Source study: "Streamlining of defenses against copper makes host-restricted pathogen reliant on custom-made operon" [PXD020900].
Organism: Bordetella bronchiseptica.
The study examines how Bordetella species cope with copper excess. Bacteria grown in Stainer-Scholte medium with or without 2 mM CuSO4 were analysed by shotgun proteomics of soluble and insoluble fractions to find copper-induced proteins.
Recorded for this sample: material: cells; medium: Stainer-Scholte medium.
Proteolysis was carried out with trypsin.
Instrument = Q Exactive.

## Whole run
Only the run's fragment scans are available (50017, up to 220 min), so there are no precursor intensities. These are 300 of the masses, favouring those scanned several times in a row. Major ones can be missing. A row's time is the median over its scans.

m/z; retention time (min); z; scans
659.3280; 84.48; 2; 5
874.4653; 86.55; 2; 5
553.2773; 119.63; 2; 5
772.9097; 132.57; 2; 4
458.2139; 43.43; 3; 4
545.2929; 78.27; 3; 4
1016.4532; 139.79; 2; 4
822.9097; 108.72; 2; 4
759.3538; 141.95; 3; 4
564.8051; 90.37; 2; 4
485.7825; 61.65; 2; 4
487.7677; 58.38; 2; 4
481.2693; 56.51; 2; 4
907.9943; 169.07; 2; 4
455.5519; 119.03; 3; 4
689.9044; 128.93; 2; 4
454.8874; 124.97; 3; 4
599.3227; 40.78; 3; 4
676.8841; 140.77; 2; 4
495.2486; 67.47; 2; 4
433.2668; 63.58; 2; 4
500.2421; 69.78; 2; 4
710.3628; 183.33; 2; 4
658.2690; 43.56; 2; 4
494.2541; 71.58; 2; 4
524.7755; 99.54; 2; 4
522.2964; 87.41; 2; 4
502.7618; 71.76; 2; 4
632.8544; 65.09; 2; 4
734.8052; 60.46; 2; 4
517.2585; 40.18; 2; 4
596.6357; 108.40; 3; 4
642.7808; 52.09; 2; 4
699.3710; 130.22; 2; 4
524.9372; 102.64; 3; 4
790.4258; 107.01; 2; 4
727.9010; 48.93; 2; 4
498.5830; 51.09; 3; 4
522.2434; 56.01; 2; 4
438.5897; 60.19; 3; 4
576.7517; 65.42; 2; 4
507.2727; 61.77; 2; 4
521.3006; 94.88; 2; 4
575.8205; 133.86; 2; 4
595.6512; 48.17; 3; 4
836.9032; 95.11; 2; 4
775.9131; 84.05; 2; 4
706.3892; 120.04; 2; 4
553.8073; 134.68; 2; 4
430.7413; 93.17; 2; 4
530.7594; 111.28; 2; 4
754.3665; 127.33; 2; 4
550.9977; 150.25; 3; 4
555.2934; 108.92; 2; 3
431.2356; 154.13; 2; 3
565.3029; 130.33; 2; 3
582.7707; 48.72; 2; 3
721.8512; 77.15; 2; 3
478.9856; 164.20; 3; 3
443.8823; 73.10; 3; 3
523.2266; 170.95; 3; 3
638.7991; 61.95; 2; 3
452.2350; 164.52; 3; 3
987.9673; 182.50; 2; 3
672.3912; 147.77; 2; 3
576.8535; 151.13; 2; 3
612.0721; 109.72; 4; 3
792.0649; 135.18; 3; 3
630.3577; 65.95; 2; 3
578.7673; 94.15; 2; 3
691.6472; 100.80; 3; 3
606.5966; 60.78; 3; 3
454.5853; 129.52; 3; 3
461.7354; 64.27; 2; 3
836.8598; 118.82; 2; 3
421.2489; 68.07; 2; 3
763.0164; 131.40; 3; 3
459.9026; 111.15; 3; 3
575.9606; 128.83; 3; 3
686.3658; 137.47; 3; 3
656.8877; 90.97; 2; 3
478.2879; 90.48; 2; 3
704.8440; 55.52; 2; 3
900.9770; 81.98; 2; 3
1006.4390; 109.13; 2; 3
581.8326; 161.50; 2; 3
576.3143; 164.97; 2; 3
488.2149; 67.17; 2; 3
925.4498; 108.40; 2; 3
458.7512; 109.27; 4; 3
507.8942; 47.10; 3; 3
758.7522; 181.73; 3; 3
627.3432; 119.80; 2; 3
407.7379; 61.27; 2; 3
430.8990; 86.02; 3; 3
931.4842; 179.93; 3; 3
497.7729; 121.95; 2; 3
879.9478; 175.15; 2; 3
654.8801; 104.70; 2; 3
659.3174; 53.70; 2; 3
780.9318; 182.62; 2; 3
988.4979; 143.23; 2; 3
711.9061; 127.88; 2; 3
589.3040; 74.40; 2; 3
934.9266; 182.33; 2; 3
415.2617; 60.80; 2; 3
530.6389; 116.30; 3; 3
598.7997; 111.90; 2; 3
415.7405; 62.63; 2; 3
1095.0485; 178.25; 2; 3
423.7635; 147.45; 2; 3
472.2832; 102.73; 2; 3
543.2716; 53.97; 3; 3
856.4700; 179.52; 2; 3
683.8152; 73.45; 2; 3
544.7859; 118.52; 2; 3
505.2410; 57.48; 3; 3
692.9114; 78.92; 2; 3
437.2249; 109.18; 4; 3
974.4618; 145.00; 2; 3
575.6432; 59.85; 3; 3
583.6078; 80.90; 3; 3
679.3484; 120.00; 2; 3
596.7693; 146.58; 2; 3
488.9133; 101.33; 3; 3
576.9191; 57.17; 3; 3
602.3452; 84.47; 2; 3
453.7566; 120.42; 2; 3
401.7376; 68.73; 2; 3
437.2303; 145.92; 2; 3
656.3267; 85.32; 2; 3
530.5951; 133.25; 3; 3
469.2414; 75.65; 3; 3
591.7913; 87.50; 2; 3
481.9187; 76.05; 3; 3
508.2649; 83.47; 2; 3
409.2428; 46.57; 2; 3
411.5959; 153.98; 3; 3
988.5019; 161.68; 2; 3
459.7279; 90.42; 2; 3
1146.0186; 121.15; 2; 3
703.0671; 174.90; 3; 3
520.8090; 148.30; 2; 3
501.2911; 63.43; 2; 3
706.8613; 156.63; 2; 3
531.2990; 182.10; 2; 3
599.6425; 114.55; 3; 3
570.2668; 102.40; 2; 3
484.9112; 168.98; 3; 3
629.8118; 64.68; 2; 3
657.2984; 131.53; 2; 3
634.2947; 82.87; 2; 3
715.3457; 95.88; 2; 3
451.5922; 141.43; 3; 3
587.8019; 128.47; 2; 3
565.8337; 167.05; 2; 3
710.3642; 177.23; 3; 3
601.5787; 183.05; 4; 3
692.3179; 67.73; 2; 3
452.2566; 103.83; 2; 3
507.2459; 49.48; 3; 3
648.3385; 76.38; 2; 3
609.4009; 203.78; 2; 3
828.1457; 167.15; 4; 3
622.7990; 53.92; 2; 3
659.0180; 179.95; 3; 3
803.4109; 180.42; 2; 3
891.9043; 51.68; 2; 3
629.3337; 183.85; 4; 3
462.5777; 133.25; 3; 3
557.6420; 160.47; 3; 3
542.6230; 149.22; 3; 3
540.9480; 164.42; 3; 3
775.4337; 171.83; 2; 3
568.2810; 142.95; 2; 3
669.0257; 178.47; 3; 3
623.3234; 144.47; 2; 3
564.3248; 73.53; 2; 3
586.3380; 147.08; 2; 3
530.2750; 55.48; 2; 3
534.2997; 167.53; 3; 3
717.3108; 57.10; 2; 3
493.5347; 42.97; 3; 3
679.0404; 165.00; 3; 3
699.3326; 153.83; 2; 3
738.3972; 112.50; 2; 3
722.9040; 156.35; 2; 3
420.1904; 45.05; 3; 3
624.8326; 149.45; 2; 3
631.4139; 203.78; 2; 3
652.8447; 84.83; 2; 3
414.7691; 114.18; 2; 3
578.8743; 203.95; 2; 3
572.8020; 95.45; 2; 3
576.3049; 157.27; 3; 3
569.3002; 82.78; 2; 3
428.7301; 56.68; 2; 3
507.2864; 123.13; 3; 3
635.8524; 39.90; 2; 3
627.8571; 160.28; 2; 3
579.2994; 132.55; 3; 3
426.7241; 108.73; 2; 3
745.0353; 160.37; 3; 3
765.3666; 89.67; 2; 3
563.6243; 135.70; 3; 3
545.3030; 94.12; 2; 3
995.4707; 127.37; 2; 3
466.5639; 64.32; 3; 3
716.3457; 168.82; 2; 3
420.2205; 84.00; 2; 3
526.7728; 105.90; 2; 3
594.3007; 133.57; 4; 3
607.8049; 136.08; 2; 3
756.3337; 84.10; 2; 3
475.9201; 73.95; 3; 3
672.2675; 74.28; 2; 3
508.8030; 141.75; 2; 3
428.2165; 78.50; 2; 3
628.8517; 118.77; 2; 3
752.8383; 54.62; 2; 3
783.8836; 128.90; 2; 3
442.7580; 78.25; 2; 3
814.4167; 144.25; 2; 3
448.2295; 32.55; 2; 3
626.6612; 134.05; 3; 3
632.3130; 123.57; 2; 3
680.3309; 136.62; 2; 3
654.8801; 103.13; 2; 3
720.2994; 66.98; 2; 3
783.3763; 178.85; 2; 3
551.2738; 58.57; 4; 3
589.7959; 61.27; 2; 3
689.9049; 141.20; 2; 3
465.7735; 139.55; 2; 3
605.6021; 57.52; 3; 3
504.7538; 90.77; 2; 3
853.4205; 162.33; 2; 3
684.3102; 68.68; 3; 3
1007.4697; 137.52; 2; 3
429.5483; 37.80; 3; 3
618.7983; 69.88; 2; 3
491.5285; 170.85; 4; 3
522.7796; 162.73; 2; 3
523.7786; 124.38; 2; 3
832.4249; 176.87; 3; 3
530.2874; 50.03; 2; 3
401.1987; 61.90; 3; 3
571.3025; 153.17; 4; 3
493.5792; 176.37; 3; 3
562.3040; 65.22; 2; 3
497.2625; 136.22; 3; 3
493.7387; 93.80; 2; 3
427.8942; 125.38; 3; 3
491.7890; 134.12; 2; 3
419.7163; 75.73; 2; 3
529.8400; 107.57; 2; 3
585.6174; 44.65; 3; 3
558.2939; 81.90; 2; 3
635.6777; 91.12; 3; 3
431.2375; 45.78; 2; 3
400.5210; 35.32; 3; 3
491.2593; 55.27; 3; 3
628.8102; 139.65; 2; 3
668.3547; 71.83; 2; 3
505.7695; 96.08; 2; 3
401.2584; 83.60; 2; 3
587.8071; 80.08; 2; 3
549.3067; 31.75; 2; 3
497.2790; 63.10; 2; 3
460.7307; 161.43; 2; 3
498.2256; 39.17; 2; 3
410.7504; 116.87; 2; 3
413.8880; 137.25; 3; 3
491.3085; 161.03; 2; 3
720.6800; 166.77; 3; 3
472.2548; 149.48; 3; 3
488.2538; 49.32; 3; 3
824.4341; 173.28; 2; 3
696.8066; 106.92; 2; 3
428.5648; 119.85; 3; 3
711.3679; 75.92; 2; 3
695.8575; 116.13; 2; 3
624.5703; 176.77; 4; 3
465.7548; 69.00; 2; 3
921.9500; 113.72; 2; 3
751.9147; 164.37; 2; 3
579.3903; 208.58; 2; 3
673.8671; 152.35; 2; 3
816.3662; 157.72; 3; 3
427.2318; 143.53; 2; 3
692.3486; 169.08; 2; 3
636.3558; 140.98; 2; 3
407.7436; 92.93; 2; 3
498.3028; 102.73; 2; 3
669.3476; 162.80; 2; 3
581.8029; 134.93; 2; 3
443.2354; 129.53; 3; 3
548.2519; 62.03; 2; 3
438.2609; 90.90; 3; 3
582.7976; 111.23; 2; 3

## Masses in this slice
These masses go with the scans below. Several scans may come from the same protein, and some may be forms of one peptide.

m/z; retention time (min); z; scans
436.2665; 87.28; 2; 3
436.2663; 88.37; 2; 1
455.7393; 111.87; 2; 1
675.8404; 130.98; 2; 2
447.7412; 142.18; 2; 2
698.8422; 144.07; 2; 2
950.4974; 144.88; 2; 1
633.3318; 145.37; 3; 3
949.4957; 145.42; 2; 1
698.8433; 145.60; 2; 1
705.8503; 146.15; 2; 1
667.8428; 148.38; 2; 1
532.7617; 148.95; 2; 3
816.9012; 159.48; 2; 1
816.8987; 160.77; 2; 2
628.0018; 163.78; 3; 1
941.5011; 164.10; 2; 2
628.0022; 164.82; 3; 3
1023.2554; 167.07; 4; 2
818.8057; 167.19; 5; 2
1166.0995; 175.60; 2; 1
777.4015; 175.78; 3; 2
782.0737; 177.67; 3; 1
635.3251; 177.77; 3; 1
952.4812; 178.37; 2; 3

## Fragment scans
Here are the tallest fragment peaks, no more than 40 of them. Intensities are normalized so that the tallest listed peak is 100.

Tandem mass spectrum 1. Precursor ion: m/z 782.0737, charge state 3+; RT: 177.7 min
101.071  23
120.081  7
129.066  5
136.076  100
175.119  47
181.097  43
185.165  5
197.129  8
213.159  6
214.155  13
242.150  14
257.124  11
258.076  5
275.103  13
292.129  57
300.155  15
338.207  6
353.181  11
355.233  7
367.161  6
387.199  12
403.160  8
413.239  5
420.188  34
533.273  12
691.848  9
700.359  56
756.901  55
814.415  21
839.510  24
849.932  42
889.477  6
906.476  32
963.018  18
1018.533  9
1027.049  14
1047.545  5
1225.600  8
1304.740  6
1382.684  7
Putative peptide: YQQLLADLPGGAC[Carbamidomethyl]TVTVR[Methyl]PDR
Match confidence: long shot, 30%
From: DegT/DnrJ/EryC1/StrS aminotransferase family protein (L490_5011, A0ABR4RGA7), if the peptide is right
Ion assignments: 175.119 y1 | 387.199 y3 | 700.359 y13^2 | 756.901 y14^2 | 814.415 y15^2 | 849.932 y16^2 | 906.476 y17^2 | 963.018 y18^2 | 1027.049 y19^2 | 292.129 b2 | 420.188 b3 | 533.273 b4 | 1382.684 y13-NH3 | 691.848 y13-NH3^2 | 1018.533 y19-NH3^2 | 275.103 b2-NH3 | 403.160 b3-NH3 | 129.066 internal GA | 214.155 internal QL-CO | 242.150 internal QL | 257.124 internal QQ | 300.155 internal LAD | 355.233 internal QLL | 413.239 internal LLAD | 101.071 imm Q | 136.076 imm Y

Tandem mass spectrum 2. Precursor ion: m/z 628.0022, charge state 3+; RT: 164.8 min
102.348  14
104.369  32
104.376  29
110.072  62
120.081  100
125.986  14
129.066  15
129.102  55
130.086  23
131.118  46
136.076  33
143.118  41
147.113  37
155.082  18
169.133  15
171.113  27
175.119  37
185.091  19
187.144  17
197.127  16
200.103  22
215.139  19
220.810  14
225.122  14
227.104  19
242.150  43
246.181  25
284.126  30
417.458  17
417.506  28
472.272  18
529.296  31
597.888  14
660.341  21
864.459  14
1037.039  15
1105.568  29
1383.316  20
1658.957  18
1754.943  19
Putative peptide: IQAVLDHGQFIMGPEVK
Match confidence: very likely, 90%
From: DegT/DnrJ/EryC1/StrS aminotransferase family protein (L490_5011, A0ABR4RGA7)
Ion assignments: 147.113 y1 | 246.181 y2 | 472.272 y4 | 529.296 y5 | 660.341 y6 | 1105.568 y10 | 242.150 b2 | 129.102 y1-H2O | 130.086 y1-NH3 | 225.122 b2-NH3 | 284.126 internal GPE | 110.072 imm H | 120.081 imm F

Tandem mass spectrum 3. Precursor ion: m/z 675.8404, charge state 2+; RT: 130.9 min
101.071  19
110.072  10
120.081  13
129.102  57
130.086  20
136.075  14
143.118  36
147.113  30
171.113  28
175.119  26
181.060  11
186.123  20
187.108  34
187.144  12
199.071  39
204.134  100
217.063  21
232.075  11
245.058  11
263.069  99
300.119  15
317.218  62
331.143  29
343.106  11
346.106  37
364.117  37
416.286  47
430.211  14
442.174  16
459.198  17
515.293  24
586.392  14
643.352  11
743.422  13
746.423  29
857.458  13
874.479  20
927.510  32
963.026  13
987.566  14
Putative peptide: M[Oxidation]DTLQC[Carbamidomethyl]AVVLGK
Match confidence: near certain, 99%
From: DegT/DnrJ/EryC1/StrS aminotransferase family protein (L490_5011, A0ABR4RGA7)
Ion assignments: 147.113 y1 | 204.134 y2 | 317.218 y3 | 416.286 y4 | 586.392 y6 | 746.423 y7 | 874.479 y8 | 987.566 y9 | 263.069 b2 | 364.117 b3 | 129.102 y1-H2O | 130.086 y1-NH3 | 186.123 y2-H2O | 187.108 y2-NH3 | 857.458 y8-NH3 | 199.071 b2-CH4SO | 245.058 b2-H2O | 300.119 b3-CH4SO | 346.106 b3-H2O | 143.118 internal AV-CO | 171.113 internal AV | 232.075 internal C[Carbamidomethyl]A | 331.143 internal C[Carbamidomethyl]AV | 430.211 internal C[Carbamidomethyl]AVV | 459.198 internal QC[Carbamidomethyl]AV | 101.071 imm Q

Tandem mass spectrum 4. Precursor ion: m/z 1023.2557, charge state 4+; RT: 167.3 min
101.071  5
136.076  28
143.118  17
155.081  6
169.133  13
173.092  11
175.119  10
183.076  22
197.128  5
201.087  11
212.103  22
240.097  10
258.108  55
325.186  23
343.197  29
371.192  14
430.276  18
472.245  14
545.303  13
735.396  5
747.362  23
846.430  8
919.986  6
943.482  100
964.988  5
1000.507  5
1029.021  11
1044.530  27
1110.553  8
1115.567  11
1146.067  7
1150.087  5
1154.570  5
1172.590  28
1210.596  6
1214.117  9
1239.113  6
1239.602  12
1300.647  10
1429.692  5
Putative peptide: EAGIPTAVHYPRPIHAQPAYEQYAEGAGATPVSDDLAAR
Match confidence: very likely, 90%
From: DegT/DnrJ/EryC1/StrS aminotransferase family protein (L490_5011, A0ABR4RGA7)
Ion assignments: 175.119 y1 | 430.276 y4 | 545.303 y5 | 747.362 y7 | 846.430 y8 | 943.482 y9 | 472.245 y9^2 | 1044.530 y10 | 1115.567 y11 | 1172.590 y12 | 1300.647 y14 | 1429.692 y15 | 201.087 b2 | 258.108 b3 | 371.192 b4 | 919.986 b17^2 | 1150.087 b21^2 | 1214.117 b22^2 | 1154.570 y12-H2O | 183.076 b2-H2O | 240.097 b3-H2O | 173.092 a2 | 343.197 a4 | 169.133 internal PV-CO | 197.128 internal PV | 101.071 imm Q | 136.076 imm Y

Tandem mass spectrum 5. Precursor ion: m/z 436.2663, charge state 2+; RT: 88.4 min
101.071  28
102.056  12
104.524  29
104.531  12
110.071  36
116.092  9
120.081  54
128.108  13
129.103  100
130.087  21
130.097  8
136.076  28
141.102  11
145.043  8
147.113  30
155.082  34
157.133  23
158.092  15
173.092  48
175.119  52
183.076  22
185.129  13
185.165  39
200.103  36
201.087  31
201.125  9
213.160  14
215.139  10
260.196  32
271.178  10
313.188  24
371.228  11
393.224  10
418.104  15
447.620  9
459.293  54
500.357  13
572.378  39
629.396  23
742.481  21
Putative peptide: EAVIAQLK
Match confidence: near certain, 99%
From: DegT/DnrJ/EryC1/StrS aminotransferase family protein (L490_5011, A0ABR4RGA7)
Ion assignments: 147.113 y1 | 260.196 y2 | 459.293 y4 | 572.378 y5 | 742.481 y7 | 201.087 b2 | 129.103 y1-H2O | 130.087 y1-NH3 | 371.228 y3-NH3 | 183.076 b2-H2O | 102.056 a1 | 173.092 a2 | 313.188 internal IAQ | 101.071 imm Q

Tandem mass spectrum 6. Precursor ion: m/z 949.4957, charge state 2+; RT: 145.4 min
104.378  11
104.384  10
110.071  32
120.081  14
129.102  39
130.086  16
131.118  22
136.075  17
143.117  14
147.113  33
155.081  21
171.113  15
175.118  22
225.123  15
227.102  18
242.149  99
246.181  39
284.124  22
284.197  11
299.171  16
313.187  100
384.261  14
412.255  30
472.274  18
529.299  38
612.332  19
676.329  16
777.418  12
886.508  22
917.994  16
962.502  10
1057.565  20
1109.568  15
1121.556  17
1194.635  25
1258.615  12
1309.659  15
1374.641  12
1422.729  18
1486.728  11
Relative to scan 2, this peptide measures about 15.99 Da heavier. Shared peaks include scan 2's b2, y1, y2, y4 and y5. Shifted by that mass: that scan's y6 to 676.329, y10 to 1121.556.
Putative peptide: IQAVLDHGQFIM[Oxidation]GPEVK
Match confidence: near certain, 99%
From: DegT/DnrJ/EryC1/StrS aminotransferase family protein (L490_5011, A0ABR4RGA7)
Ion assignments: 147.113 y1 | 246.181 y2 | 472.274 y4 | 529.299 y5 | 676.329 y6 | 1121.556 y10 | 1258.615 y11 | 1486.728 y13 | 242.149 b2 | 313.187 b3 | 412.255 b4 | 777.418 b7 | 962.502 b9 | 1109.568 b10 | 129.102 y1-H2O | 130.086 y1-NH3 | 612.332 y6-CH4SO | 1057.565 y10-CH4SO | 1422.729 y13-CH4SO | 225.123 b2-NH3 | 384.261 a4 | 143.117 internal AV-CO | 155.081 internal GP | 171.113 internal AV | 227.102 internal PE | 284.124 internal GPE | 284.197 internal AVL | 299.171 internal QAV | 110.071 imm H | 120.081 imm F

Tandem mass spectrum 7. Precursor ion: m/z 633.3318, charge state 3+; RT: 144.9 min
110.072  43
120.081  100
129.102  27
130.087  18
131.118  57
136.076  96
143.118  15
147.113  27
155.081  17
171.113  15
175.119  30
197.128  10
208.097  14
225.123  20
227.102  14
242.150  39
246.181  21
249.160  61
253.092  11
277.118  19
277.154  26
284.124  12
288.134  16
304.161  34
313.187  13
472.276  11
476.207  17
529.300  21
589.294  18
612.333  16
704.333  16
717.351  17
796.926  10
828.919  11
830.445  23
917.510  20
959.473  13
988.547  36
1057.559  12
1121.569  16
The same neutral mass as scan 6, in a different charge state. Recurring here: scan 6's b2, b3, y1, y2, y4, y5 and y10.
Putative peptide: IQAVLDHGQFIM[Oxidation]GPEVK
Match confidence: very likely, 90%
From: DegT/DnrJ/EryC1/StrS aminotransferase family protein (L490_5011, A0ABR4RGA7)
Ion assignments: 147.113 y1 | 246.181 y2 | 472.276 y4 | 529.300 y5 | 1121.569 y10 | 828.919 y15^2 | 242.150 b2 | 313.187 b3 | 129.102 y1-H2O | 130.087 y1-NH3 | 612.333 y6-CH4SO | 796.926 y15-CH4SO^2 | 225.123 b2-NH3 | 284.124 internal GPE | 110.072 imm H | 120.081 imm F

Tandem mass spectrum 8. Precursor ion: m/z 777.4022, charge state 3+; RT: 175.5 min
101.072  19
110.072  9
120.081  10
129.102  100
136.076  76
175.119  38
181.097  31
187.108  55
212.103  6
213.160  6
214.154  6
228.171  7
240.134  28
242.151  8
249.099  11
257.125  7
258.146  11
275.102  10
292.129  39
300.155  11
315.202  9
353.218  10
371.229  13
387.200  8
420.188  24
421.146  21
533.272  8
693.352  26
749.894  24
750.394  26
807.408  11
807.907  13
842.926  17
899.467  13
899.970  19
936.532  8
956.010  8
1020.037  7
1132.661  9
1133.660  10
Putative peptide: YQQLLADLPGGAC[Carbamidomethyl]TVTVRPDR
Match confidence: very likely, 90%
From: DegT/DnrJ/EryC1/StrS aminotransferase family protein (L490_5011, A0ABR4RGA7)
Ion assignments: 175.119 y1 | 387.200 y3 | 693.352 y13^2 | 749.894 y14^2 | 807.408 y15^2 | 842.926 y16^2 | 899.467 y17^2 | 956.010 y18^2 | 1020.037 y19^2 | 292.129 b2 | 420.188 b3 | 533.272 b4 | 275.102 b2-NH3 | 212.103 internal PGG | 300.155 internal LAD | 101.072 imm Q | 136.076 imm Y | 750.394 y14^2 13C | 807.907 y15^2 13C | 899.970 y17^2 13C

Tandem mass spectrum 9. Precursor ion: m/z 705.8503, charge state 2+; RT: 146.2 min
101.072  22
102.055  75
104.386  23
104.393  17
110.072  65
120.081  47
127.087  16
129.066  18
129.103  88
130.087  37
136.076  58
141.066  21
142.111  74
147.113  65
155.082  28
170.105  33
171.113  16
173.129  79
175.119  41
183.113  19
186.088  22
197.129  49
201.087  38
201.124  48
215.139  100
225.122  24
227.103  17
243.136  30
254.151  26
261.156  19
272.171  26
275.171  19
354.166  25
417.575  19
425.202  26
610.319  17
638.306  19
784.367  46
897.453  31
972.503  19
Putative peptide: ELEAALC[Propionamide]AYTGAK
Match confidence: likely, 70%
From: DegT/DnrJ/EryC1/StrS aminotransferase family protein (L490_5011, A0ABR4RGA7), if the peptide is right
Ion assignments: 147.113 y1 | 275.171 y3 | 610.319 y6 | 784.367 y7 | 897.453 y8 | 243.136 b2 | 129.103 y1-H2O | 130.087 y1-NH3 | 201.124 y2-NH3 | 225.122 b2-H2O | 354.166 b3-H2O | 425.202 b4-H2O | 102.055 a1 | 215.139 a2 | 101.072 internal GA-CO | 129.066 internal GA | 201.087 internal EA | 136.076 imm Y

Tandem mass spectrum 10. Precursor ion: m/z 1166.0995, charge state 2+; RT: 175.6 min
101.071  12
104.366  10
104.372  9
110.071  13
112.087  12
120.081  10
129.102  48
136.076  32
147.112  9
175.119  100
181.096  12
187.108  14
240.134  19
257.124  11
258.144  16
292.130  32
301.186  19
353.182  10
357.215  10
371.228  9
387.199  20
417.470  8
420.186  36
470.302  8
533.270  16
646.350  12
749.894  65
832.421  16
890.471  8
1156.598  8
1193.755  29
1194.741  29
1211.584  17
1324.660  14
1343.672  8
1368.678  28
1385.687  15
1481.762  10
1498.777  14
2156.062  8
Putative peptide: YQQLLADLPGGAC[Carbamidomethyl]TVTVRPDR isolated at M+1
Match confidence: very likely, 90%
From: DegT/DnrJ/EryC1/StrS aminotransferase family protein (L490_5011, A0ABR4RGA7)
Ion assignments: 175.119 y1 | 387.199 y3 | 1385.687 y13 | 1498.777 y14 | 749.894 y14^2 | 292.130 b2 | 420.186 b3 | 533.270 b4 | 646.350 b5 | 832.421 b7 | 1156.598 b11 | 2156.062 b20 | 1368.678 y13-NH3 | 1481.762 y14-NH3 | 890.471 y17-H2O^2 | 257.124 internal QQ | 101.071 imm Q | 112.087 imm R-NH3 | 136.076 imm Y

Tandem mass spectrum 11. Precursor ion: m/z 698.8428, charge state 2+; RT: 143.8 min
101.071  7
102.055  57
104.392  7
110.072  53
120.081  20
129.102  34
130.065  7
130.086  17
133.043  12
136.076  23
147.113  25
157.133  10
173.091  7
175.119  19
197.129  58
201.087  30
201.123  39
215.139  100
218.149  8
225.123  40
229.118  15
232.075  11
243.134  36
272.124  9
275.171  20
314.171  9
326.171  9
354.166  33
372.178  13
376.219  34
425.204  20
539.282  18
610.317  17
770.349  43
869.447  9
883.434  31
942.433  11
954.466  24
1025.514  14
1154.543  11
Putative peptide: ELEAALC[Carbamidomethyl]AYTGAK
Match confidence: near certain, 99%
From: DegT/DnrJ/EryC1/StrS aminotransferase family protein (L490_5011, A0ABR4RGA7)
Ion assignments: 147.113 y1 | 218.149 y2 | 275.171 y3 | 376.219 y4 | 539.282 y5 | 610.317 y6 | 770.349 y7 | 883.434 y8 | 954.466 y9 | 1025.514 y10 | 1154.543 y11 | 243.134 b2 | 372.178 b3 | 129.102 y1-H2O | 130.086 y1-NH3 | 201.123 y2-NH3 | 225.123 b2-H2O | 354.166 b3-H2O | 425.204 b4-H2O | 102.055 a1 | 215.139 a2 | 173.091 internal EA-CO | 201.087 internal EA | 232.075 internal C[Carbamidomethyl]A | 272.124 internal EAA | 314.171 internal LEA | 133.043 imm C(cam) | 136.076 imm Y

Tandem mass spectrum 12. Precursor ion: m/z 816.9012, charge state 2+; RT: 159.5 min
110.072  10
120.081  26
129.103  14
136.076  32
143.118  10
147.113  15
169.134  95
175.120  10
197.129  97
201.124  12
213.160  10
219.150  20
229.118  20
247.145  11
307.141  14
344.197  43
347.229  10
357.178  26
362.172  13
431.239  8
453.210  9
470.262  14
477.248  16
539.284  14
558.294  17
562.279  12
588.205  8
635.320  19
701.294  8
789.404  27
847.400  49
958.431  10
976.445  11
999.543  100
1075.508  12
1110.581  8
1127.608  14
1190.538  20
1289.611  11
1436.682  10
Putative peptide: PVFVDVEPDTC[Carbamidomethyl]NIK
Match confidence: near certain, 99%
From: DegT/DnrJ/EryC1/StrS aminotransferase family protein (L490_5011, A0ABR4RGA7)
Ion assignments: 147.113 y1 | 635.320 y5 | 847.400 y7 | 976.445 y8 | 1075.508 y9 | 1190.538 y10 | 1289.611 y11 | 1436.682 y12 | 197.129 b2 | 344.197 b3 | 558.294 b5 | 129.103 y1-H2O | 958.431 y8-H2O | 169.134 a2 | 201.124 internal VE-CO | 219.150 internal VF-CO | 229.118 internal VE | 247.145 internal VF | 362.172 internal FVD | 701.294 internal PDTC[Carbamidomethyl]NI | 120.081 imm F

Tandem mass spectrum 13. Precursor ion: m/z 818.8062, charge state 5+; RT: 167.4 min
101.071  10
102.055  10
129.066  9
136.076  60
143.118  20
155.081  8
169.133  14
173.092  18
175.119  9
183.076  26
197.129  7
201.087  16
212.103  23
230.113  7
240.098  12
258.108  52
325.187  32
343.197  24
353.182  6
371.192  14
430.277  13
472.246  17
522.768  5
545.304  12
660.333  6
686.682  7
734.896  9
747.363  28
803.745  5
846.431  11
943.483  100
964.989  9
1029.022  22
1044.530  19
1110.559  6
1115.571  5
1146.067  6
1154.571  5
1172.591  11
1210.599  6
The same neutral mass as scan 4, at another charge and at about the same time. Recurring here: that scan's y5, y7, y8, y9, y9^2, y10, y11 and y12.
Putative peptide: EAGIPTAVHYPRPIHAQPAYEQYAEGAGATPVSDDLAAR
Match confidence: very likely, 90%
From: DegT/DnrJ/EryC1/StrS aminotransferase family protein (L490_5011, A0ABR4RGA7)
Ion assignments: 175.119 y1 | 430.277 y4 | 545.304 y5 | 660.333 y6 | 747.363 y7 | 846.431 y8 | 943.483 y9 | 472.246 y9^2 | 1044.530 y10 | 522.768 y10^2 | 1115.571 y11 | 1172.591 y12 | 201.087 b2 | 258.108 b3 | 371.192 b4 | 1154.571 y12-H2O | 183.076 b2-H2O | 240.098 b3-H2O | 353.182 b4-H2O | 102.055 a1 | 173.092 a2 | 230.113 a3 | 343.197 a4 | 129.066 internal AG | 169.133 internal PV-CO | 197.129 internal PV | 101.071 imm Q | 136.076 imm Y

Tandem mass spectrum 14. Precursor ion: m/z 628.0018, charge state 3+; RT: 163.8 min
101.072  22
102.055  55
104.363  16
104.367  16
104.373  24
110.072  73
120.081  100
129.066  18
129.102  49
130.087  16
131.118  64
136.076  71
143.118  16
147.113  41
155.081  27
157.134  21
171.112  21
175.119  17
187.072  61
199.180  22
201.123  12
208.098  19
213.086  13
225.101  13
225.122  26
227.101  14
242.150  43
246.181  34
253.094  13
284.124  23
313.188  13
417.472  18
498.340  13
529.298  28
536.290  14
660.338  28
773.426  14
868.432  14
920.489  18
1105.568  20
Same precursor as scan 2. Shared peaks include scan 2's b2, y1, y2, y5, y6 and y10.
Putative peptide: IQAVLDHGQFIMGPEVK
Match confidence: near certain, 99%
From: DegT/DnrJ/EryC1/StrS aminotransferase family protein (L490_5011, A0ABR4RGA7)
Ion assignments: 147.113 y1 | 246.181 y2 | 529.298 y5 | 660.338 y6 | 773.426 y7 | 920.489 y8 | 1105.568 y10 | 242.150 b2 | 313.188 b3 | 129.102 y1-H2O | 130.087 y1-NH3 | 225.122 b2-NH3 | 143.118 internal AV-CO | 155.081 internal GP | 171.112 internal AV | 227.101 internal PE | 253.094 internal DH | 284.124 internal GPE | 101.072 imm Q | 102.055 imm E | 110.072 imm H | 120.081 imm F

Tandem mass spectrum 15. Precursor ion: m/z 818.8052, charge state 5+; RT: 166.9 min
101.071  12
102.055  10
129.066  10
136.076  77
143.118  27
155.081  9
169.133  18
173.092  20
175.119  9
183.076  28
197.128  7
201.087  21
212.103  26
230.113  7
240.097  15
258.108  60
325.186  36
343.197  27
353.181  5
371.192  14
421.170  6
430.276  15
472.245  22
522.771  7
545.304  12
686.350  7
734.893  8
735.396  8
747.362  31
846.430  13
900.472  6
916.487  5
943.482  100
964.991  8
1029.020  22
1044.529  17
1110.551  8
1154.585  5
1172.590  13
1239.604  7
The same neutral mass as scan 4, at another charge and at about the same time. Shared peaks include that scan's y4, y5, y7, y8, y9, y9^2, y10 and y12.
Putative peptide: EAGIPTAVHYPRPIHAQPAYEQYAEGAGATPVSDDLAAR
Match confidence: very likely, 90%
From: DegT/DnrJ/EryC1/StrS aminotransferase family protein (L490_5011, A0ABR4RGA7)
Ion assignments: 175.119 y1 | 430.276 y4 | 545.304 y5 | 747.362 y7 | 846.430 y8 | 943.482 y9 | 472.245 y9^2 | 1044.529 y10 | 522.771 y10^2 | 1172.590 y12 | 201.087 b2 | 258.108 b3 | 371.192 b4 | 1154.585 y12-H2O | 183.076 b2-H2O | 240.097 b3-H2O | 353.181 b4-H2O | 102.055 a1 | 173.092 a2 | 230.113 a3 | 343.197 a4 | 129.066 internal AG | 169.133 internal PV-CO | 197.128 internal PV | 421.170 internal YEQ | 101.071 imm Q | 136.076 imm Y

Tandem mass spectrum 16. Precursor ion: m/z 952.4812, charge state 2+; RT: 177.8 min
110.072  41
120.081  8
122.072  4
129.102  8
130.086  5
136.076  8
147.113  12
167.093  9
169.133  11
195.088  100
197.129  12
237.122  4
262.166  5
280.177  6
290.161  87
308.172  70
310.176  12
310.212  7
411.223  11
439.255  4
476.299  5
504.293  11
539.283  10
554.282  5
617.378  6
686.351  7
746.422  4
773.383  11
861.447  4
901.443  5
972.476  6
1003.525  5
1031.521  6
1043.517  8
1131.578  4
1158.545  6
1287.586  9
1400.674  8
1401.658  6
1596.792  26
Putative peptide: HGLPVIEDAAQSFGATYK
Match confidence: near certain, 99%
From: DegT/DnrJ/EryC1/StrS aminotransferase family protein (L490_5011, A0ABR4RGA7)
Ion assignments: 147.113 y1 | 310.176 y2 | 411.223 y3 | 539.283 y5 | 686.351 y6 | 773.383 y7 | 901.443 y8 | 972.476 y9 | 1043.517 y10 | 1158.545 y11 | 1287.586 y12 | 1400.674 y13 | 1596.792 y15 | 195.088 b2 | 308.172 b3 | 504.293 b5 | 617.378 b6 | 746.422 b7 | 861.447 b8 | 1003.525 b10 | 1131.578 b11 | 129.102 y1-H2O | 130.086 y1-NH3 | 290.161 b3-H2O | 167.093 a2 | 280.177 a3 | 476.299 a5 | 169.133 internal PV-CO | 197.129 internal PV | 310.212 internal LPV | 439.255 internal PVIE | 554.282 internal PVIED | 110.072 imm H | 120.081 imm F | 136.076 imm Y

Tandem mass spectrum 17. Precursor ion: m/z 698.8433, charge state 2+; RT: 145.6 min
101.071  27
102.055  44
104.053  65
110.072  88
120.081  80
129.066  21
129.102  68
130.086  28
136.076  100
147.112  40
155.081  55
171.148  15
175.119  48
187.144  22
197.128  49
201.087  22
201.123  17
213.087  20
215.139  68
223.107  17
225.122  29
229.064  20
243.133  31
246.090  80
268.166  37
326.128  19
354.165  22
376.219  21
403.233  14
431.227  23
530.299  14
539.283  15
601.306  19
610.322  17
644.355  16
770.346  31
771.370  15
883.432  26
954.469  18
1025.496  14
Same precursor as scan 11, but 2 min later. The peaks in common include scan 11's y1, y4, y5, y6, y7, y8, y9 and y10.
Putative peptide: ELEAALC[Carbamidomethyl]AYTGAK
Match confidence: near certain, 99%
From: DegT/DnrJ/EryC1/StrS aminotransferase family protein (L490_5011, A0ABR4RGA7)
Ion assignments: 147.112 y1 | 376.219 y4 | 539.283 y5 | 610.322 y6 | 770.346 y7 | 883.432 y8 | 954.469 y9 | 1025.496 y10 | 243.133 b2 | 129.102 y1-H2O | 130.086 y1-NH3 | 201.123 y2-NH3 | 225.122 b2-H2O | 354.165 b3-H2O | 102.055 a1 | 215.139 a2 | 136.076 imm Y

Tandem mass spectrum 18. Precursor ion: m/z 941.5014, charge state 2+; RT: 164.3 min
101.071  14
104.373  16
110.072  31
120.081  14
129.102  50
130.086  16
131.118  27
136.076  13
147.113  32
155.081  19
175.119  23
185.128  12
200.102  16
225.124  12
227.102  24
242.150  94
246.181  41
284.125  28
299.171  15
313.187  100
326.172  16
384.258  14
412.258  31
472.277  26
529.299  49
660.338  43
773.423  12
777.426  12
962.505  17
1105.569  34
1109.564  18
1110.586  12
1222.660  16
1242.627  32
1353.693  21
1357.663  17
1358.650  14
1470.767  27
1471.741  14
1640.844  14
Same neutral mass as scan 2, at another charge and at about the same time. Recurring here: that scan's b2, y1, y2, y4, y5, y6 and y10.
Putative peptide: IQAVLDHGQFIMGPEVK
Match confidence: near certain, 99%
From: DegT/DnrJ/EryC1/StrS aminotransferase family protein (L490_5011, A0ABR4RGA7)
Ion assignments: 147.113 y1 | 246.181 y2 | 472.277 y4 | 529.299 y5 | 660.338 y6 | 773.423 y7 | 1105.569 y10 | 1242.627 y11 | 1357.663 y12 | 1640.844 y15 | 242.150 b2 | 313.187 b3 | 412.258 b4 | 777.426 b7 | 962.505 b9 | 1109.564 b10 | 1222.660 b11 | 1353.693 b12 | 129.102 y1-H2O | 130.086 y1-NH3 | 225.124 b2-NH3 | 384.258 a4 | 155.081 internal GP | 200.102 internal QA | 227.102 internal PE | 284.125 internal GPE | 299.171 internal QAV | 326.172 internal PEV | 101.071 imm Q | 110.072 imm H | 120.081 imm F

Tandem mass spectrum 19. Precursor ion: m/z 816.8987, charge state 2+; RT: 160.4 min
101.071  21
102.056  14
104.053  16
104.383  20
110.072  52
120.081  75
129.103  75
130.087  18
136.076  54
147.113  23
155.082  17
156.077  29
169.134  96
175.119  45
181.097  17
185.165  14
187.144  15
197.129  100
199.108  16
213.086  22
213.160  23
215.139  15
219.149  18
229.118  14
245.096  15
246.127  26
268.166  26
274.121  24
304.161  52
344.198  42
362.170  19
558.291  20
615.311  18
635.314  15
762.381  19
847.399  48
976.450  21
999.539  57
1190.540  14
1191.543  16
The same precursor as scan 12. Recurring here: scan 12's b2, b3, b5, y1, y5, y7, y8 and y10.
Putative peptide: PVFVDVEPDTC[Carbamidomethyl]NIK
Match confidence: near certain, 99%
From: DegT/DnrJ/EryC1/StrS aminotransferase family protein (L490_5011, A0ABR4RGA7)
Ion assignments: 147.113 y1 | 635.314 y5 | 847.399 y7 | 976.450 y8 | 1190.540 y10 | 197.129 b2 | 344.198 b3 | 558.291 b5 | 129.103 y1-H2O | 130.087 y1-NH3 | 169.134 a2 | 362.170 internal FVD | 102.056 imm E | 120.081 imm F | 1191.543 y10 13C

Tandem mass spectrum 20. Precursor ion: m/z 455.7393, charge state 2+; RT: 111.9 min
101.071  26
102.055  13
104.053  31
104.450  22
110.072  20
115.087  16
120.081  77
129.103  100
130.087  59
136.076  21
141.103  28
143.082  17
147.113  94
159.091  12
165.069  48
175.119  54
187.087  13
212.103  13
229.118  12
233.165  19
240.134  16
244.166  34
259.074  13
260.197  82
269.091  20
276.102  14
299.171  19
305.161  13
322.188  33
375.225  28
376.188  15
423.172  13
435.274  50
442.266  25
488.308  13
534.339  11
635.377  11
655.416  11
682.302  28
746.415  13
Putative peptide: M[Oxidation]QFIDLK
Match confidence: near certain, 99%
From: DegT/DnrJ/EryC1/StrS aminotransferase family protein (L490_5011, A0ABR4RGA7)
Ion assignments: 147.113 y1 | 260.197 y2 | 375.225 y3 | 488.308 y4 | 635.377 y5 | 276.102 b2 | 423.172 b3 | 129.103 y1-H2O | 130.087 y1-NH3 | 746.415 y6-NH3 | 212.103 b2-CH4SO | 259.074 b2-NH3 | 376.188 internal FID | 101.071 imm Q | 104.053 imm M | 120.081 imm F

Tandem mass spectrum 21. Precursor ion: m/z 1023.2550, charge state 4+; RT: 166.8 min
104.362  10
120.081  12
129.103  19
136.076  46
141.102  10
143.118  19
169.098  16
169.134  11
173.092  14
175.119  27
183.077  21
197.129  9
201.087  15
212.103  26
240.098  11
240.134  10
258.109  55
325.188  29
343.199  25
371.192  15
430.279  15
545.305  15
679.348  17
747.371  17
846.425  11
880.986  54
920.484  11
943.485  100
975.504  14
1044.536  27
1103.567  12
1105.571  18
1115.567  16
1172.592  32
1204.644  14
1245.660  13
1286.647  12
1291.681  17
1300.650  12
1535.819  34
Same neutral mass as scan 15, in a different charge state and at about the same time. Shared peaks include that scan's y1, y4, y5, y7, y8, y9, y10 and y12.
Putative peptide: EAGIPTAVHYPRPIHAQPAYEQYAEGAGATPVSDDLAAR
Match confidence: very likely, 90%
From: DegT/DnrJ/EryC1/StrS aminotransferase family protein (L490_5011, A0ABR4RGA7)
Ion assignments: 175.119 y1 | 430.279 y4 | 545.305 y5 | 747.371 y7 | 846.425 y8 | 943.485 y9 | 1044.536 y10 | 1115.567 y11 | 1172.592 y12 | 1300.650 y14 | 201.087 b2 | 258.109 b3 | 371.192 b4 | 183.077 b2-H2O | 240.098 b3-H2O | 1286.647 b23-H2O^2 | 173.092 a2 | 343.199 a4 | 141.102 internal PA-CO | 169.098 internal PA | 169.134 internal PV-CO | 197.129 internal PV | 136.076 imm Y

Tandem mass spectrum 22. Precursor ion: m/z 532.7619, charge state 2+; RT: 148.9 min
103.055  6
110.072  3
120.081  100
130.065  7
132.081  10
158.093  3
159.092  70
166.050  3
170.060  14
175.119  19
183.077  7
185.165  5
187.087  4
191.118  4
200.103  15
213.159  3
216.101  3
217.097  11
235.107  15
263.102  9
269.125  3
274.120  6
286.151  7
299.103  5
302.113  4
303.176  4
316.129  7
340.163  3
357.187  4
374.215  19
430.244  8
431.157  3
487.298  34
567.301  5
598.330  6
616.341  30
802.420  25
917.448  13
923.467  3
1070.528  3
Putative peptide: FDWEIAQR
Match confidence: near certain, 99%
From: DegT/DnrJ/EryC1/StrS aminotransferase family protein (L490_5011, A0ABR4RGA7)
Ion assignments: 175.119 y1 | 303.176 y2 | 374.215 y3 | 487.298 y4 | 616.341 y5 | 802.420 y6 | 917.448 y7 | 263.102 b2 | 158.093 y1-NH3 | 286.151 y2-NH3 | 357.187 y3-NH3 | 598.330 y5-H2O | 235.107 a2 | 200.103 internal AQ | 274.120 internal DW-CO | 302.113 internal DW | 316.129 internal WE | 431.157 internal DWE | 120.081 imm F | 159.092 imm W

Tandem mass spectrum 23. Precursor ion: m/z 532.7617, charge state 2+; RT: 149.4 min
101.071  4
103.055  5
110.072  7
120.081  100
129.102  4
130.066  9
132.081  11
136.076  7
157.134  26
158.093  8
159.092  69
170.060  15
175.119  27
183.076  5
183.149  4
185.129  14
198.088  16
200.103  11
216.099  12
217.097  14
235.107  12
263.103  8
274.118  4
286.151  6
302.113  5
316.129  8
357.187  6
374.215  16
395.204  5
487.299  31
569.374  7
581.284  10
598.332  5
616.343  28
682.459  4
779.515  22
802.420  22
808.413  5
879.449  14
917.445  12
The same precursor as scan 22. Shared peaks include that scan's b2, y1, y3, y4, y5, y6 and y7.
Putative peptide: FDWEIAQR
Match confidence: near certain, 99%
From: DegT/DnrJ/EryC1/StrS aminotransferase family protein (L490_5011, A0ABR4RGA7)
Ion assignments: 175.119 y1 | 374.215 y3 | 487.299 y4 | 616.343 y5 | 802.420 y6 | 917.445 y7 | 263.103 b2 | 158.093 y1-NH3 | 286.151 y2-NH3 | 357.187 y3-NH3 | 598.332 y5-H2O | 235.107 a2 | 157.134 internal IA-CO | 185.129 internal IA | 200.103 internal AQ | 274.118 internal DW-CO | 302.113 internal DW | 316.129 internal WE | 101.071 imm Q | 120.081 imm F | 159.092 imm W

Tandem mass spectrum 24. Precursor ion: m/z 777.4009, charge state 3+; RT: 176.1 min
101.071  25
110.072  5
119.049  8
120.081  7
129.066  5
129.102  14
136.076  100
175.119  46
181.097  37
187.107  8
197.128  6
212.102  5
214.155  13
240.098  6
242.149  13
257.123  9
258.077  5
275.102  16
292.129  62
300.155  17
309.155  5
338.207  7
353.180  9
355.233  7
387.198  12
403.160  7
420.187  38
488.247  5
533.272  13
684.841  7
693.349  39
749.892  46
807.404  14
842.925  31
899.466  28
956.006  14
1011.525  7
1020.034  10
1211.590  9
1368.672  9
Same precursor as scan 8. The peaks in common include that scan's y3, y13^2, y14^2, y15^2, y16^2, y17^2, y18^2 and y19^2.
Putative peptide: YQQLLADLPGGAC[Carbamidomethyl]TVTVRPDR
Match confidence: very likely, 90%
From: DegT/DnrJ/EryC1/StrS aminotransferase family protein (L490_5011, A0ABR4RGA7)
Ion assignments: 175.119 y1 | 387.198 y3 | 693.349 y13^2 | 749.892 y14^2 | 807.404 y15^2 | 842.925 y16^2 | 899.466 y17^2 | 956.006 y18^2 | 1020.034 y19^2 | 292.129 b2 | 420.187 b3 | 533.272 b4 | 1368.672 y13-NH3 | 684.841 y13-NH3^2 | 1011.525 y19-NH3^2 | 275.102 b2-NH3 | 403.160 b3-NH3 | 129.066 internal GA | 212.102 internal PGG | 214.155 internal QL-CO | 242.149 internal QL | 257.123 internal QQ | 300.155 internal LAD | 355.233 internal QLL | 101.071 imm Q | 136.076 imm Y

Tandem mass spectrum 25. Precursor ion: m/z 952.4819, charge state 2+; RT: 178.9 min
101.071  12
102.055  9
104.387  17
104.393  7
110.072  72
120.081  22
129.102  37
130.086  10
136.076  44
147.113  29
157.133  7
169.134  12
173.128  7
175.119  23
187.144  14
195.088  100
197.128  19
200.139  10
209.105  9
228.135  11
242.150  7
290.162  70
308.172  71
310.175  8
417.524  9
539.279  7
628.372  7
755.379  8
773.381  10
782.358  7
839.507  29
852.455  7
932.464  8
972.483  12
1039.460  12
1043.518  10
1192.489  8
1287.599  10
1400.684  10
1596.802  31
The same precursor as scan 16. Recurring here: that scan's y2, y5, y7, y9, y10, y12, y13 and y15.
Putative peptide: HGLPVIEDAAQSFGATYK
Match confidence: near certain, 99%
From: DegT/DnrJ/EryC1/StrS aminotransferase family protein (L490_5011, A0ABR4RGA7)
Ion assignments: 147.113 y1 | 310.175 y2 | 539.279 y5 | 773.381 y7 | 972.483 y9 | 1043.518 y10 | 1287.599 y12 | 1400.684 y13 | 1596.802 y15 | 195.088 b2 | 308.172 b3 | 129.102 y1-H2O | 130.086 y1-NH3 | 755.379 y7-H2O | 290.162 b3-H2O | 169.134 internal PV-CO | 197.128 internal PV | 101.071 imm Q | 102.055 imm E | 110.072 imm H | 120.081 imm F | 136.076 imm Y

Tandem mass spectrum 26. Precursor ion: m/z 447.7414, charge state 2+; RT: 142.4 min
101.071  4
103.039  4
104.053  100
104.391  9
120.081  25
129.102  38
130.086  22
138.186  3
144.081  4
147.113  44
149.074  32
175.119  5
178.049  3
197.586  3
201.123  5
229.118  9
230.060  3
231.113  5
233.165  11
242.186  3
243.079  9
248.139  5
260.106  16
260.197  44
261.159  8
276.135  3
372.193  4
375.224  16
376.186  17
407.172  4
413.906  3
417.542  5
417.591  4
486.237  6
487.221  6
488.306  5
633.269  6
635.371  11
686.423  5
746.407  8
Relative to scan 20, the neutral mass is about 16.00 Da lighter. The peaks in common include scan 20's y1, y2, y3, y4 and y5. Moved by the same mass: that scan's b2 to 260.106, b3 to 407.172.
Putative peptide: MQFIDLK
Match confidence: near certain, 99%
From: DegT/DnrJ/EryC1/StrS aminotransferase family protein (L490_5011, A0ABR4RGA7)
Ion assignments: 147.113 y1 | 260.197 y2 | 375.224 y3 | 488.306 y4 | 635.371 y5 | 260.106 b2 | 407.172 b3 | 129.102 y1-H2O | 130.086 y1-NH3 | 242.186 y2-H2O | 746.407 y6-NH3 | 243.079 b2-NH3 | 201.123 internal ID-CO | 229.118 internal ID | 233.165 internal FI-CO | 248.139 internal QF-CO | 261.159 internal FI | 276.135 internal QF | 376.186 internal FID | 101.071 imm Q | 104.053 imm M | 120.081 imm F

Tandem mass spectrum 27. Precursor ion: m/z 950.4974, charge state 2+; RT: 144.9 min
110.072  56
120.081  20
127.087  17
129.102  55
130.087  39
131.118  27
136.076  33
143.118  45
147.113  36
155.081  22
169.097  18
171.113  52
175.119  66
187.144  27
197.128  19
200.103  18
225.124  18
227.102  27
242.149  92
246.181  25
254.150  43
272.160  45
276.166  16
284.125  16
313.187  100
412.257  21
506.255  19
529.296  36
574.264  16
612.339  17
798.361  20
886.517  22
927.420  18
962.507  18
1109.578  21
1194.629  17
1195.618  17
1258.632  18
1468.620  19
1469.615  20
Putative peptide: IQAVLDHGQFIM[Oxidation]GPEVK isolated at M+2
Match confidence: near certain, 99%
From: DegT/DnrJ/EryC1/StrS aminotransferase family protein (L490_5011, A0ABR4RGA7)
Ion assignments: 147.113 y1 | 246.181 y2 | 529.296 y5 | 1258.632 y11 | 242.149 b2 | 313.187 b3 | 412.257 b4 | 962.507 b9 | 1109.578 b10 | 129.102 y1-H2O | 130.087 y1-NH3 | 612.339 y6-CH4SO | 1194.629 y11-CH4SO | 225.124 b2-NH3 | 127.087 internal GP-CO | 143.118 internal AV-CO | 155.081 internal GP | 171.113 internal AV | 200.103 internal QA | 227.102 internal PE | 284.125 internal GPE | 110.072 imm H | 120.081 imm F

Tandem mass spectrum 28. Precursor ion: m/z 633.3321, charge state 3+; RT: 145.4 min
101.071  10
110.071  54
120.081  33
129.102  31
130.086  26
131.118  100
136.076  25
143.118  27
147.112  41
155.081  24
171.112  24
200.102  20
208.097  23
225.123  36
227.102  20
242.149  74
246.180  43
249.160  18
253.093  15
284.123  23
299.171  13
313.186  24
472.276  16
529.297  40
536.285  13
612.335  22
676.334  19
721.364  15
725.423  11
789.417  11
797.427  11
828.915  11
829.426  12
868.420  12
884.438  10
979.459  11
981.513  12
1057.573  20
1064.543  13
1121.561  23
Same precursor as scan 7. The peaks in common include scan 7's b2, b3, y1, y2, y4, y5, y10 and y15^2.
Putative peptide: IQAVLDHGQFIM[Oxidation]GPEVK
Match confidence: near certain, 98%
From: DegT/DnrJ/EryC1/StrS aminotransferase family protein (L490_5011, A0ABR4RGA7)
Ion assignments: 147.112 y1 | 246.180 y2 | 472.276 y4 | 529.297 y5 | 676.334 y6 | 789.417 y7 | 1064.543 y9 | 1121.561 y10 | 828.915 y15^2 | 242.149 b2 | 313.186 b3 | 129.102 y1-H2O | 130.086 y1-NH3 | 612.335 y6-CH4SO | 884.438 y16-NH3^2 | 225.123 b2-NH3 | 143.118 internal AV-CO | 155.081 internal GP | 171.112 internal AV | 200.102 internal QA | 227.102 internal PE | 253.093 internal DH | 284.123 internal GPE | 299.171 internal QAV | 101.071 imm Q | 110.071 imm H | 120.081 imm F

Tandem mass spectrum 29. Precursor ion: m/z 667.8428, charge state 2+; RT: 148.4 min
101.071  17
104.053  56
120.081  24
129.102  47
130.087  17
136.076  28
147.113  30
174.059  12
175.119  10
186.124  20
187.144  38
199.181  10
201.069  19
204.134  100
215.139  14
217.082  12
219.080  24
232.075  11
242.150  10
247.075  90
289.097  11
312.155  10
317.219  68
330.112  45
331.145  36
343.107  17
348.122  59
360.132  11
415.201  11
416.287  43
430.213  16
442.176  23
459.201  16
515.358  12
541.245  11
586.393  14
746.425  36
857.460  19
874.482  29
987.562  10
Compared with scan 3, this peptide measures about 16.00 Da lighter. Shared peaks include scan 3's y1, y2, y3, y4, y6, y7, y8 and y9. Moved by the same mass: that scan's b2 to 247.075, b3 to 348.122.
Putative peptide: MDTLQC[Carbamidomethyl]AVVLGK
Match confidence: near certain, 99%
From: DegT/DnrJ/EryC1/StrS aminotransferase family protein (L490_5011, A0ABR4RGA7)
Ion assignments: 147.113 y1 | 204.134 y2 | 317.219 y3 | 416.287 y4 | 515.358 y5 | 586.393 y6 | 746.425 y7 | 874.482 y8 | 987.562 y9 | 247.075 b2 | 348.122 b3 | 129.102 y1-H2O | 130.087 y1-NH3 | 186.124 y2-H2O | 857.460 y8-NH3 | 330.112 b3-H2O | 219.080 a2 | 187.144 internal TL-CO | 215.139 internal TL | 217.082 internal DT | 232.075 internal C[Carbamidomethyl]A | 242.150 internal LQ | 289.097 internal QC[Carbamidomethyl] | 331.145 internal C[Carbamidomethyl]AV | 360.132 internal QC[Carbamidomethyl]A | 430.213 internal C[Carbamidomethyl]AVV | 459.201 internal QC[Carbamidomethyl]AV | 101.071 imm Q | 104.053 imm M

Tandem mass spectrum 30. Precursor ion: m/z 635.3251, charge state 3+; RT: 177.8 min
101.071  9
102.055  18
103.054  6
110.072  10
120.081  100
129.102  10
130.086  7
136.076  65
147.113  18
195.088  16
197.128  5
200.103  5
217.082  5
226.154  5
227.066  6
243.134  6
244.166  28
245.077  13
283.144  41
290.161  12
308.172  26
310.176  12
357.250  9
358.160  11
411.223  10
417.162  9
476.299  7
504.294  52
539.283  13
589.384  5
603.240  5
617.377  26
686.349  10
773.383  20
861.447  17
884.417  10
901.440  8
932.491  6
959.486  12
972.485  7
Same neutral mass as scan 25, at another charge. Shared peaks include that scan's b2, b3, y1, y2, y5, y7 and y9.
Putative peptide: HGLPVIEDAAQSFGATYK
Match confidence: near certain, 99%
From: DegT/DnrJ/EryC1/StrS aminotransferase family protein (L490_5011, A0ABR4RGA7)
Ion assignments: 147.113 y1 | 310.176 y2 | 411.223 y3 | 539.283 y5 | 686.349 y6 | 773.383 y7 | 901.440 y8 | 972.485 y9 | 195.088 b2 | 308.172 b3 | 504.294 b5 | 617.377 b6 | 861.447 b8 | 932.491 b9 | 129.102 y1-H2O | 130.086 y1-NH3 | 884.417 y8-NH3 | 290.161 b3-H2O | 476.299 a5 | 589.384 a6 | 197.128 internal PV | 200.103 internal AQ | 217.082 internal ED-CO | 227.066 internal ED-H2O | 243.134 internal IE | 245.077 internal ED | 358.160 internal IED | 101.071 imm Q | 102.055 imm E | 110.072 imm H | 120.081 imm F | 136.076 imm Y

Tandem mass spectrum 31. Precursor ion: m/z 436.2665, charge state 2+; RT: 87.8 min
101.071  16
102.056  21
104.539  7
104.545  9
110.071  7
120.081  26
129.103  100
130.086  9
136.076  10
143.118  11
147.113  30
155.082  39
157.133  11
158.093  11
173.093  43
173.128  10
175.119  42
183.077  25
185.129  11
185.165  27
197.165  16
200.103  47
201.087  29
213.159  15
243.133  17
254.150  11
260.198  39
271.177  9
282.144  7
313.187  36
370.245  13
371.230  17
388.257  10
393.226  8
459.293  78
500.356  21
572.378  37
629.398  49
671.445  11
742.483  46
The same precursor as scan 5. Shared peaks include that scan's b2, y1, y2, y4, y5 and y7.
Putative peptide: EAVIAQLK
Match confidence: near certain, 99%
From: DegT/DnrJ/EryC1/StrS aminotransferase family protein (L490_5011, A0ABR4RGA7)
Ion assignments: 147.113 y1 | 260.198 y2 | 388.257 y3 | 459.293 y4 | 572.378 y5 | 671.445 y6 | 742.483 y7 | 201.087 b2 | 129.103 y1-H2O | 130.086 y1-NH3 | 370.245 y3-H2O | 371.230 y3-NH3 | 183.077 b2-H2O | 282.144 b3-H2O | 102.056 a1 | 173.093 a2 | 157.133 internal IA-CO | 185.129 internal IA | 185.165 internal VI-CO | 200.103 internal AQ | 213.159 internal VI | 313.187 internal IAQ | 101.071 imm Q

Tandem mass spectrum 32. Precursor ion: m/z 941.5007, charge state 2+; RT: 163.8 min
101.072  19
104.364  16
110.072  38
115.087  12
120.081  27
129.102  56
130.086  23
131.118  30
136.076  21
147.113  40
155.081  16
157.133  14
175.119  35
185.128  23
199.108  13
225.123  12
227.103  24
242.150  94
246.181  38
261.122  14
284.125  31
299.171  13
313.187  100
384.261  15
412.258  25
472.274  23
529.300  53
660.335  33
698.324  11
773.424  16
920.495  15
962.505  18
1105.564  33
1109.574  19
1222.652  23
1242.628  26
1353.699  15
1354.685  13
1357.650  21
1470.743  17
Same precursor as scan 18. Recurring here: that scan's y2, y4, y5, y6, y7, y10, y11 and y12.
Putative peptide: IQAVLDHGQFIMGPEVK
Match confidence: near certain, 99%
From: DegT/DnrJ/EryC1/StrS aminotransferase family protein (L490_5011, A0ABR4RGA7)
Ion assignments: 147.113 y1 | 246.181 y2 | 472.274 y4 | 529.300 y5 | 660.335 y6 | 773.424 y7 | 920.495 y8 | 1105.564 y10 | 1242.628 y11 | 1357.650 y12 | 1470.743 y13 | 242.150 b2 | 313.187 b3 | 412.258 b4 | 962.505 b9 | 1109.574 b10 | 1222.652 b11 | 1353.699 b12 | 129.102 y1-H2O | 130.086 y1-NH3 | 225.123 b2-NH3 | 384.261 a4 | 155.081 internal GP | 199.108 internal PE-CO | 227.103 internal PE | 284.125 internal GPE | 299.171 internal QAV | 101.072 imm Q | 110.072 imm H | 120.081 imm F

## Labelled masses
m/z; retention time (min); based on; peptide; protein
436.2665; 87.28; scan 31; EAVIAQLK; DegT/DnrJ/EryC1/StrS aminotransferase family protein (A0ABR4RGA7)
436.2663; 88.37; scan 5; EAVIAQLK; DegT/DnrJ/EryC1/StrS aminotransferase family protein (A0ABR4RGA7)
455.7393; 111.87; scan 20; M[Oxidation]QFIDLK; DegT/DnrJ/EryC1/StrS aminotransferase family protein (A0ABR4RGA7)
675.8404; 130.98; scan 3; M[Oxidation]DTLQC[Carbamidomethyl]AVVLGK; DegT/DnrJ/EryC1/StrS aminotransferase family protein (A0ABR4RGA7)
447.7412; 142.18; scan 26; MQFIDLK; DegT/DnrJ/EryC1/StrS aminotransferase family protein (A0ABR4RGA7)
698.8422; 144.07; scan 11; ELEAALC[Carbamidomethyl]AYTGAK; DegT/DnrJ/EryC1/StrS aminotransferase family protein (A0ABR4RGA7)
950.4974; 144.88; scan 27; IQAVLDHGQFIM[Oxidation]GPEVK isolated at M+2; DegT/DnrJ/EryC1/StrS aminotransferase family protein (A0ABR4RGA7)
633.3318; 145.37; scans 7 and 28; IQAVLDHGQFIM[Oxidation]GPEVK; DegT/DnrJ/EryC1/StrS aminotransferase family protein (A0ABR4RGA7)
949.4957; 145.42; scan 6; IQAVLDHGQFIM[Oxidation]GPEVK; DegT/DnrJ/EryC1/StrS aminotransferase family protein (A0ABR4RGA7)
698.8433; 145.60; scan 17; ELEAALC[Carbamidomethyl]AYTGAK; DegT/DnrJ/EryC1/StrS aminotransferase family protein (A0ABR4RGA7)
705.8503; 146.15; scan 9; ELEAALC[Propionamide]AYTGAK (uncertain); DegT/DnrJ/EryC1/StrS aminotransferase family protein (A0ABR4RGA7), if the peptide is right
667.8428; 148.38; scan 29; MDTLQC[Carbamidomethyl]AVVLGK; DegT/DnrJ/EryC1/StrS aminotransferase family protein (A0ABR4RGA7)
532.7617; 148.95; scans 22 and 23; FDWEIAQR; DegT/DnrJ/EryC1/StrS aminotransferase family protein (A0ABR4RGA7)
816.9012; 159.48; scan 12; PVFVDVEPDTC[Carbamidomethyl]NIK; DegT/DnrJ/EryC1/StrS aminotransferase family protein (A0ABR4RGA7)
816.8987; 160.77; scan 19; PVFVDVEPDTC[Carbamidomethyl]NIK; DegT/DnrJ/EryC1/StrS aminotransferase family protein (A0ABR4RGA7)
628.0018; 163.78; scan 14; IQAVLDHGQFIMGPEVK; DegT/DnrJ/EryC1/StrS aminotransferase family protein (A0ABR4RGA7)
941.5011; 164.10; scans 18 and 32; IQAVLDHGQFIMGPEVK; DegT/DnrJ/EryC1/StrS aminotransferase family protein (A0ABR4RGA7)
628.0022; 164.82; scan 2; IQAVLDHGQFIMGPEVK; DegT/DnrJ/EryC1/StrS aminotransferase family protein (A0ABR4RGA7)
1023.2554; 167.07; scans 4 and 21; EAGIPTAVHYPRPIHAQPAYEQYAEGAGATPVSDDLAAR; DegT/DnrJ/EryC1/StrS aminotransferase family protein (A0ABR4RGA7)
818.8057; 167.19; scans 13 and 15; EAGIPTAVHYPRPIHAQPAYEQYAEGAGATPVSDDLAAR; DegT/DnrJ/EryC1/StrS aminotransferase family protein (A0ABR4RGA7)
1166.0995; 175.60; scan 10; YQQLLADLPGGAC[Carbamidomethyl]TVTVRPDR isolated at M+1; DegT/DnrJ/EryC1/StrS aminotransferase family protein (A0ABR4RGA7)
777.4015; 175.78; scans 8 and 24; YQQLLADLPGGAC[Carbamidomethyl]TVTVRPDR; DegT/DnrJ/EryC1/StrS aminotransferase family protein (A0ABR4RGA7)
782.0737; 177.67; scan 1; YQQLLADLPGGAC[Carbamidomethyl]TVTVR[Methyl]PDR (only a guess); DegT/DnrJ/EryC1/StrS aminotransferase family protein (A0ABR4RGA7), if the peptide is right
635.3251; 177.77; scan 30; HGLPVIEDAAQSFGATYK; DegT/DnrJ/EryC1/StrS aminotransferase family protein (A0ABR4RGA7)
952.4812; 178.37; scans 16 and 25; HGLPVIEDAAQSFGATYK; DegT/DnrJ/EryC1/StrS aminotransferase family protein (A0ABR4RGA7)

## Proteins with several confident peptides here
- Scans 2, 3, 4, 5, 6, 7, 8, 10, 11, 12, 13, 14, 15, 16, 17, 18, 19, 20, 21, 22, 23, 24, 25, 26, 27, 28, 29, 30, 31 and 32: 10 peptides of DegT/DnrJ/EryC1/StrS aminotransferase family protein (L490_5011, A0ABR4RGA7). These scans cover residues 1-7, 21-50, 98-111, 148-165, 229-240, 244-251, 258-278 and 293-339 of its 366 residues. Scans 1 and 9 may belong here too.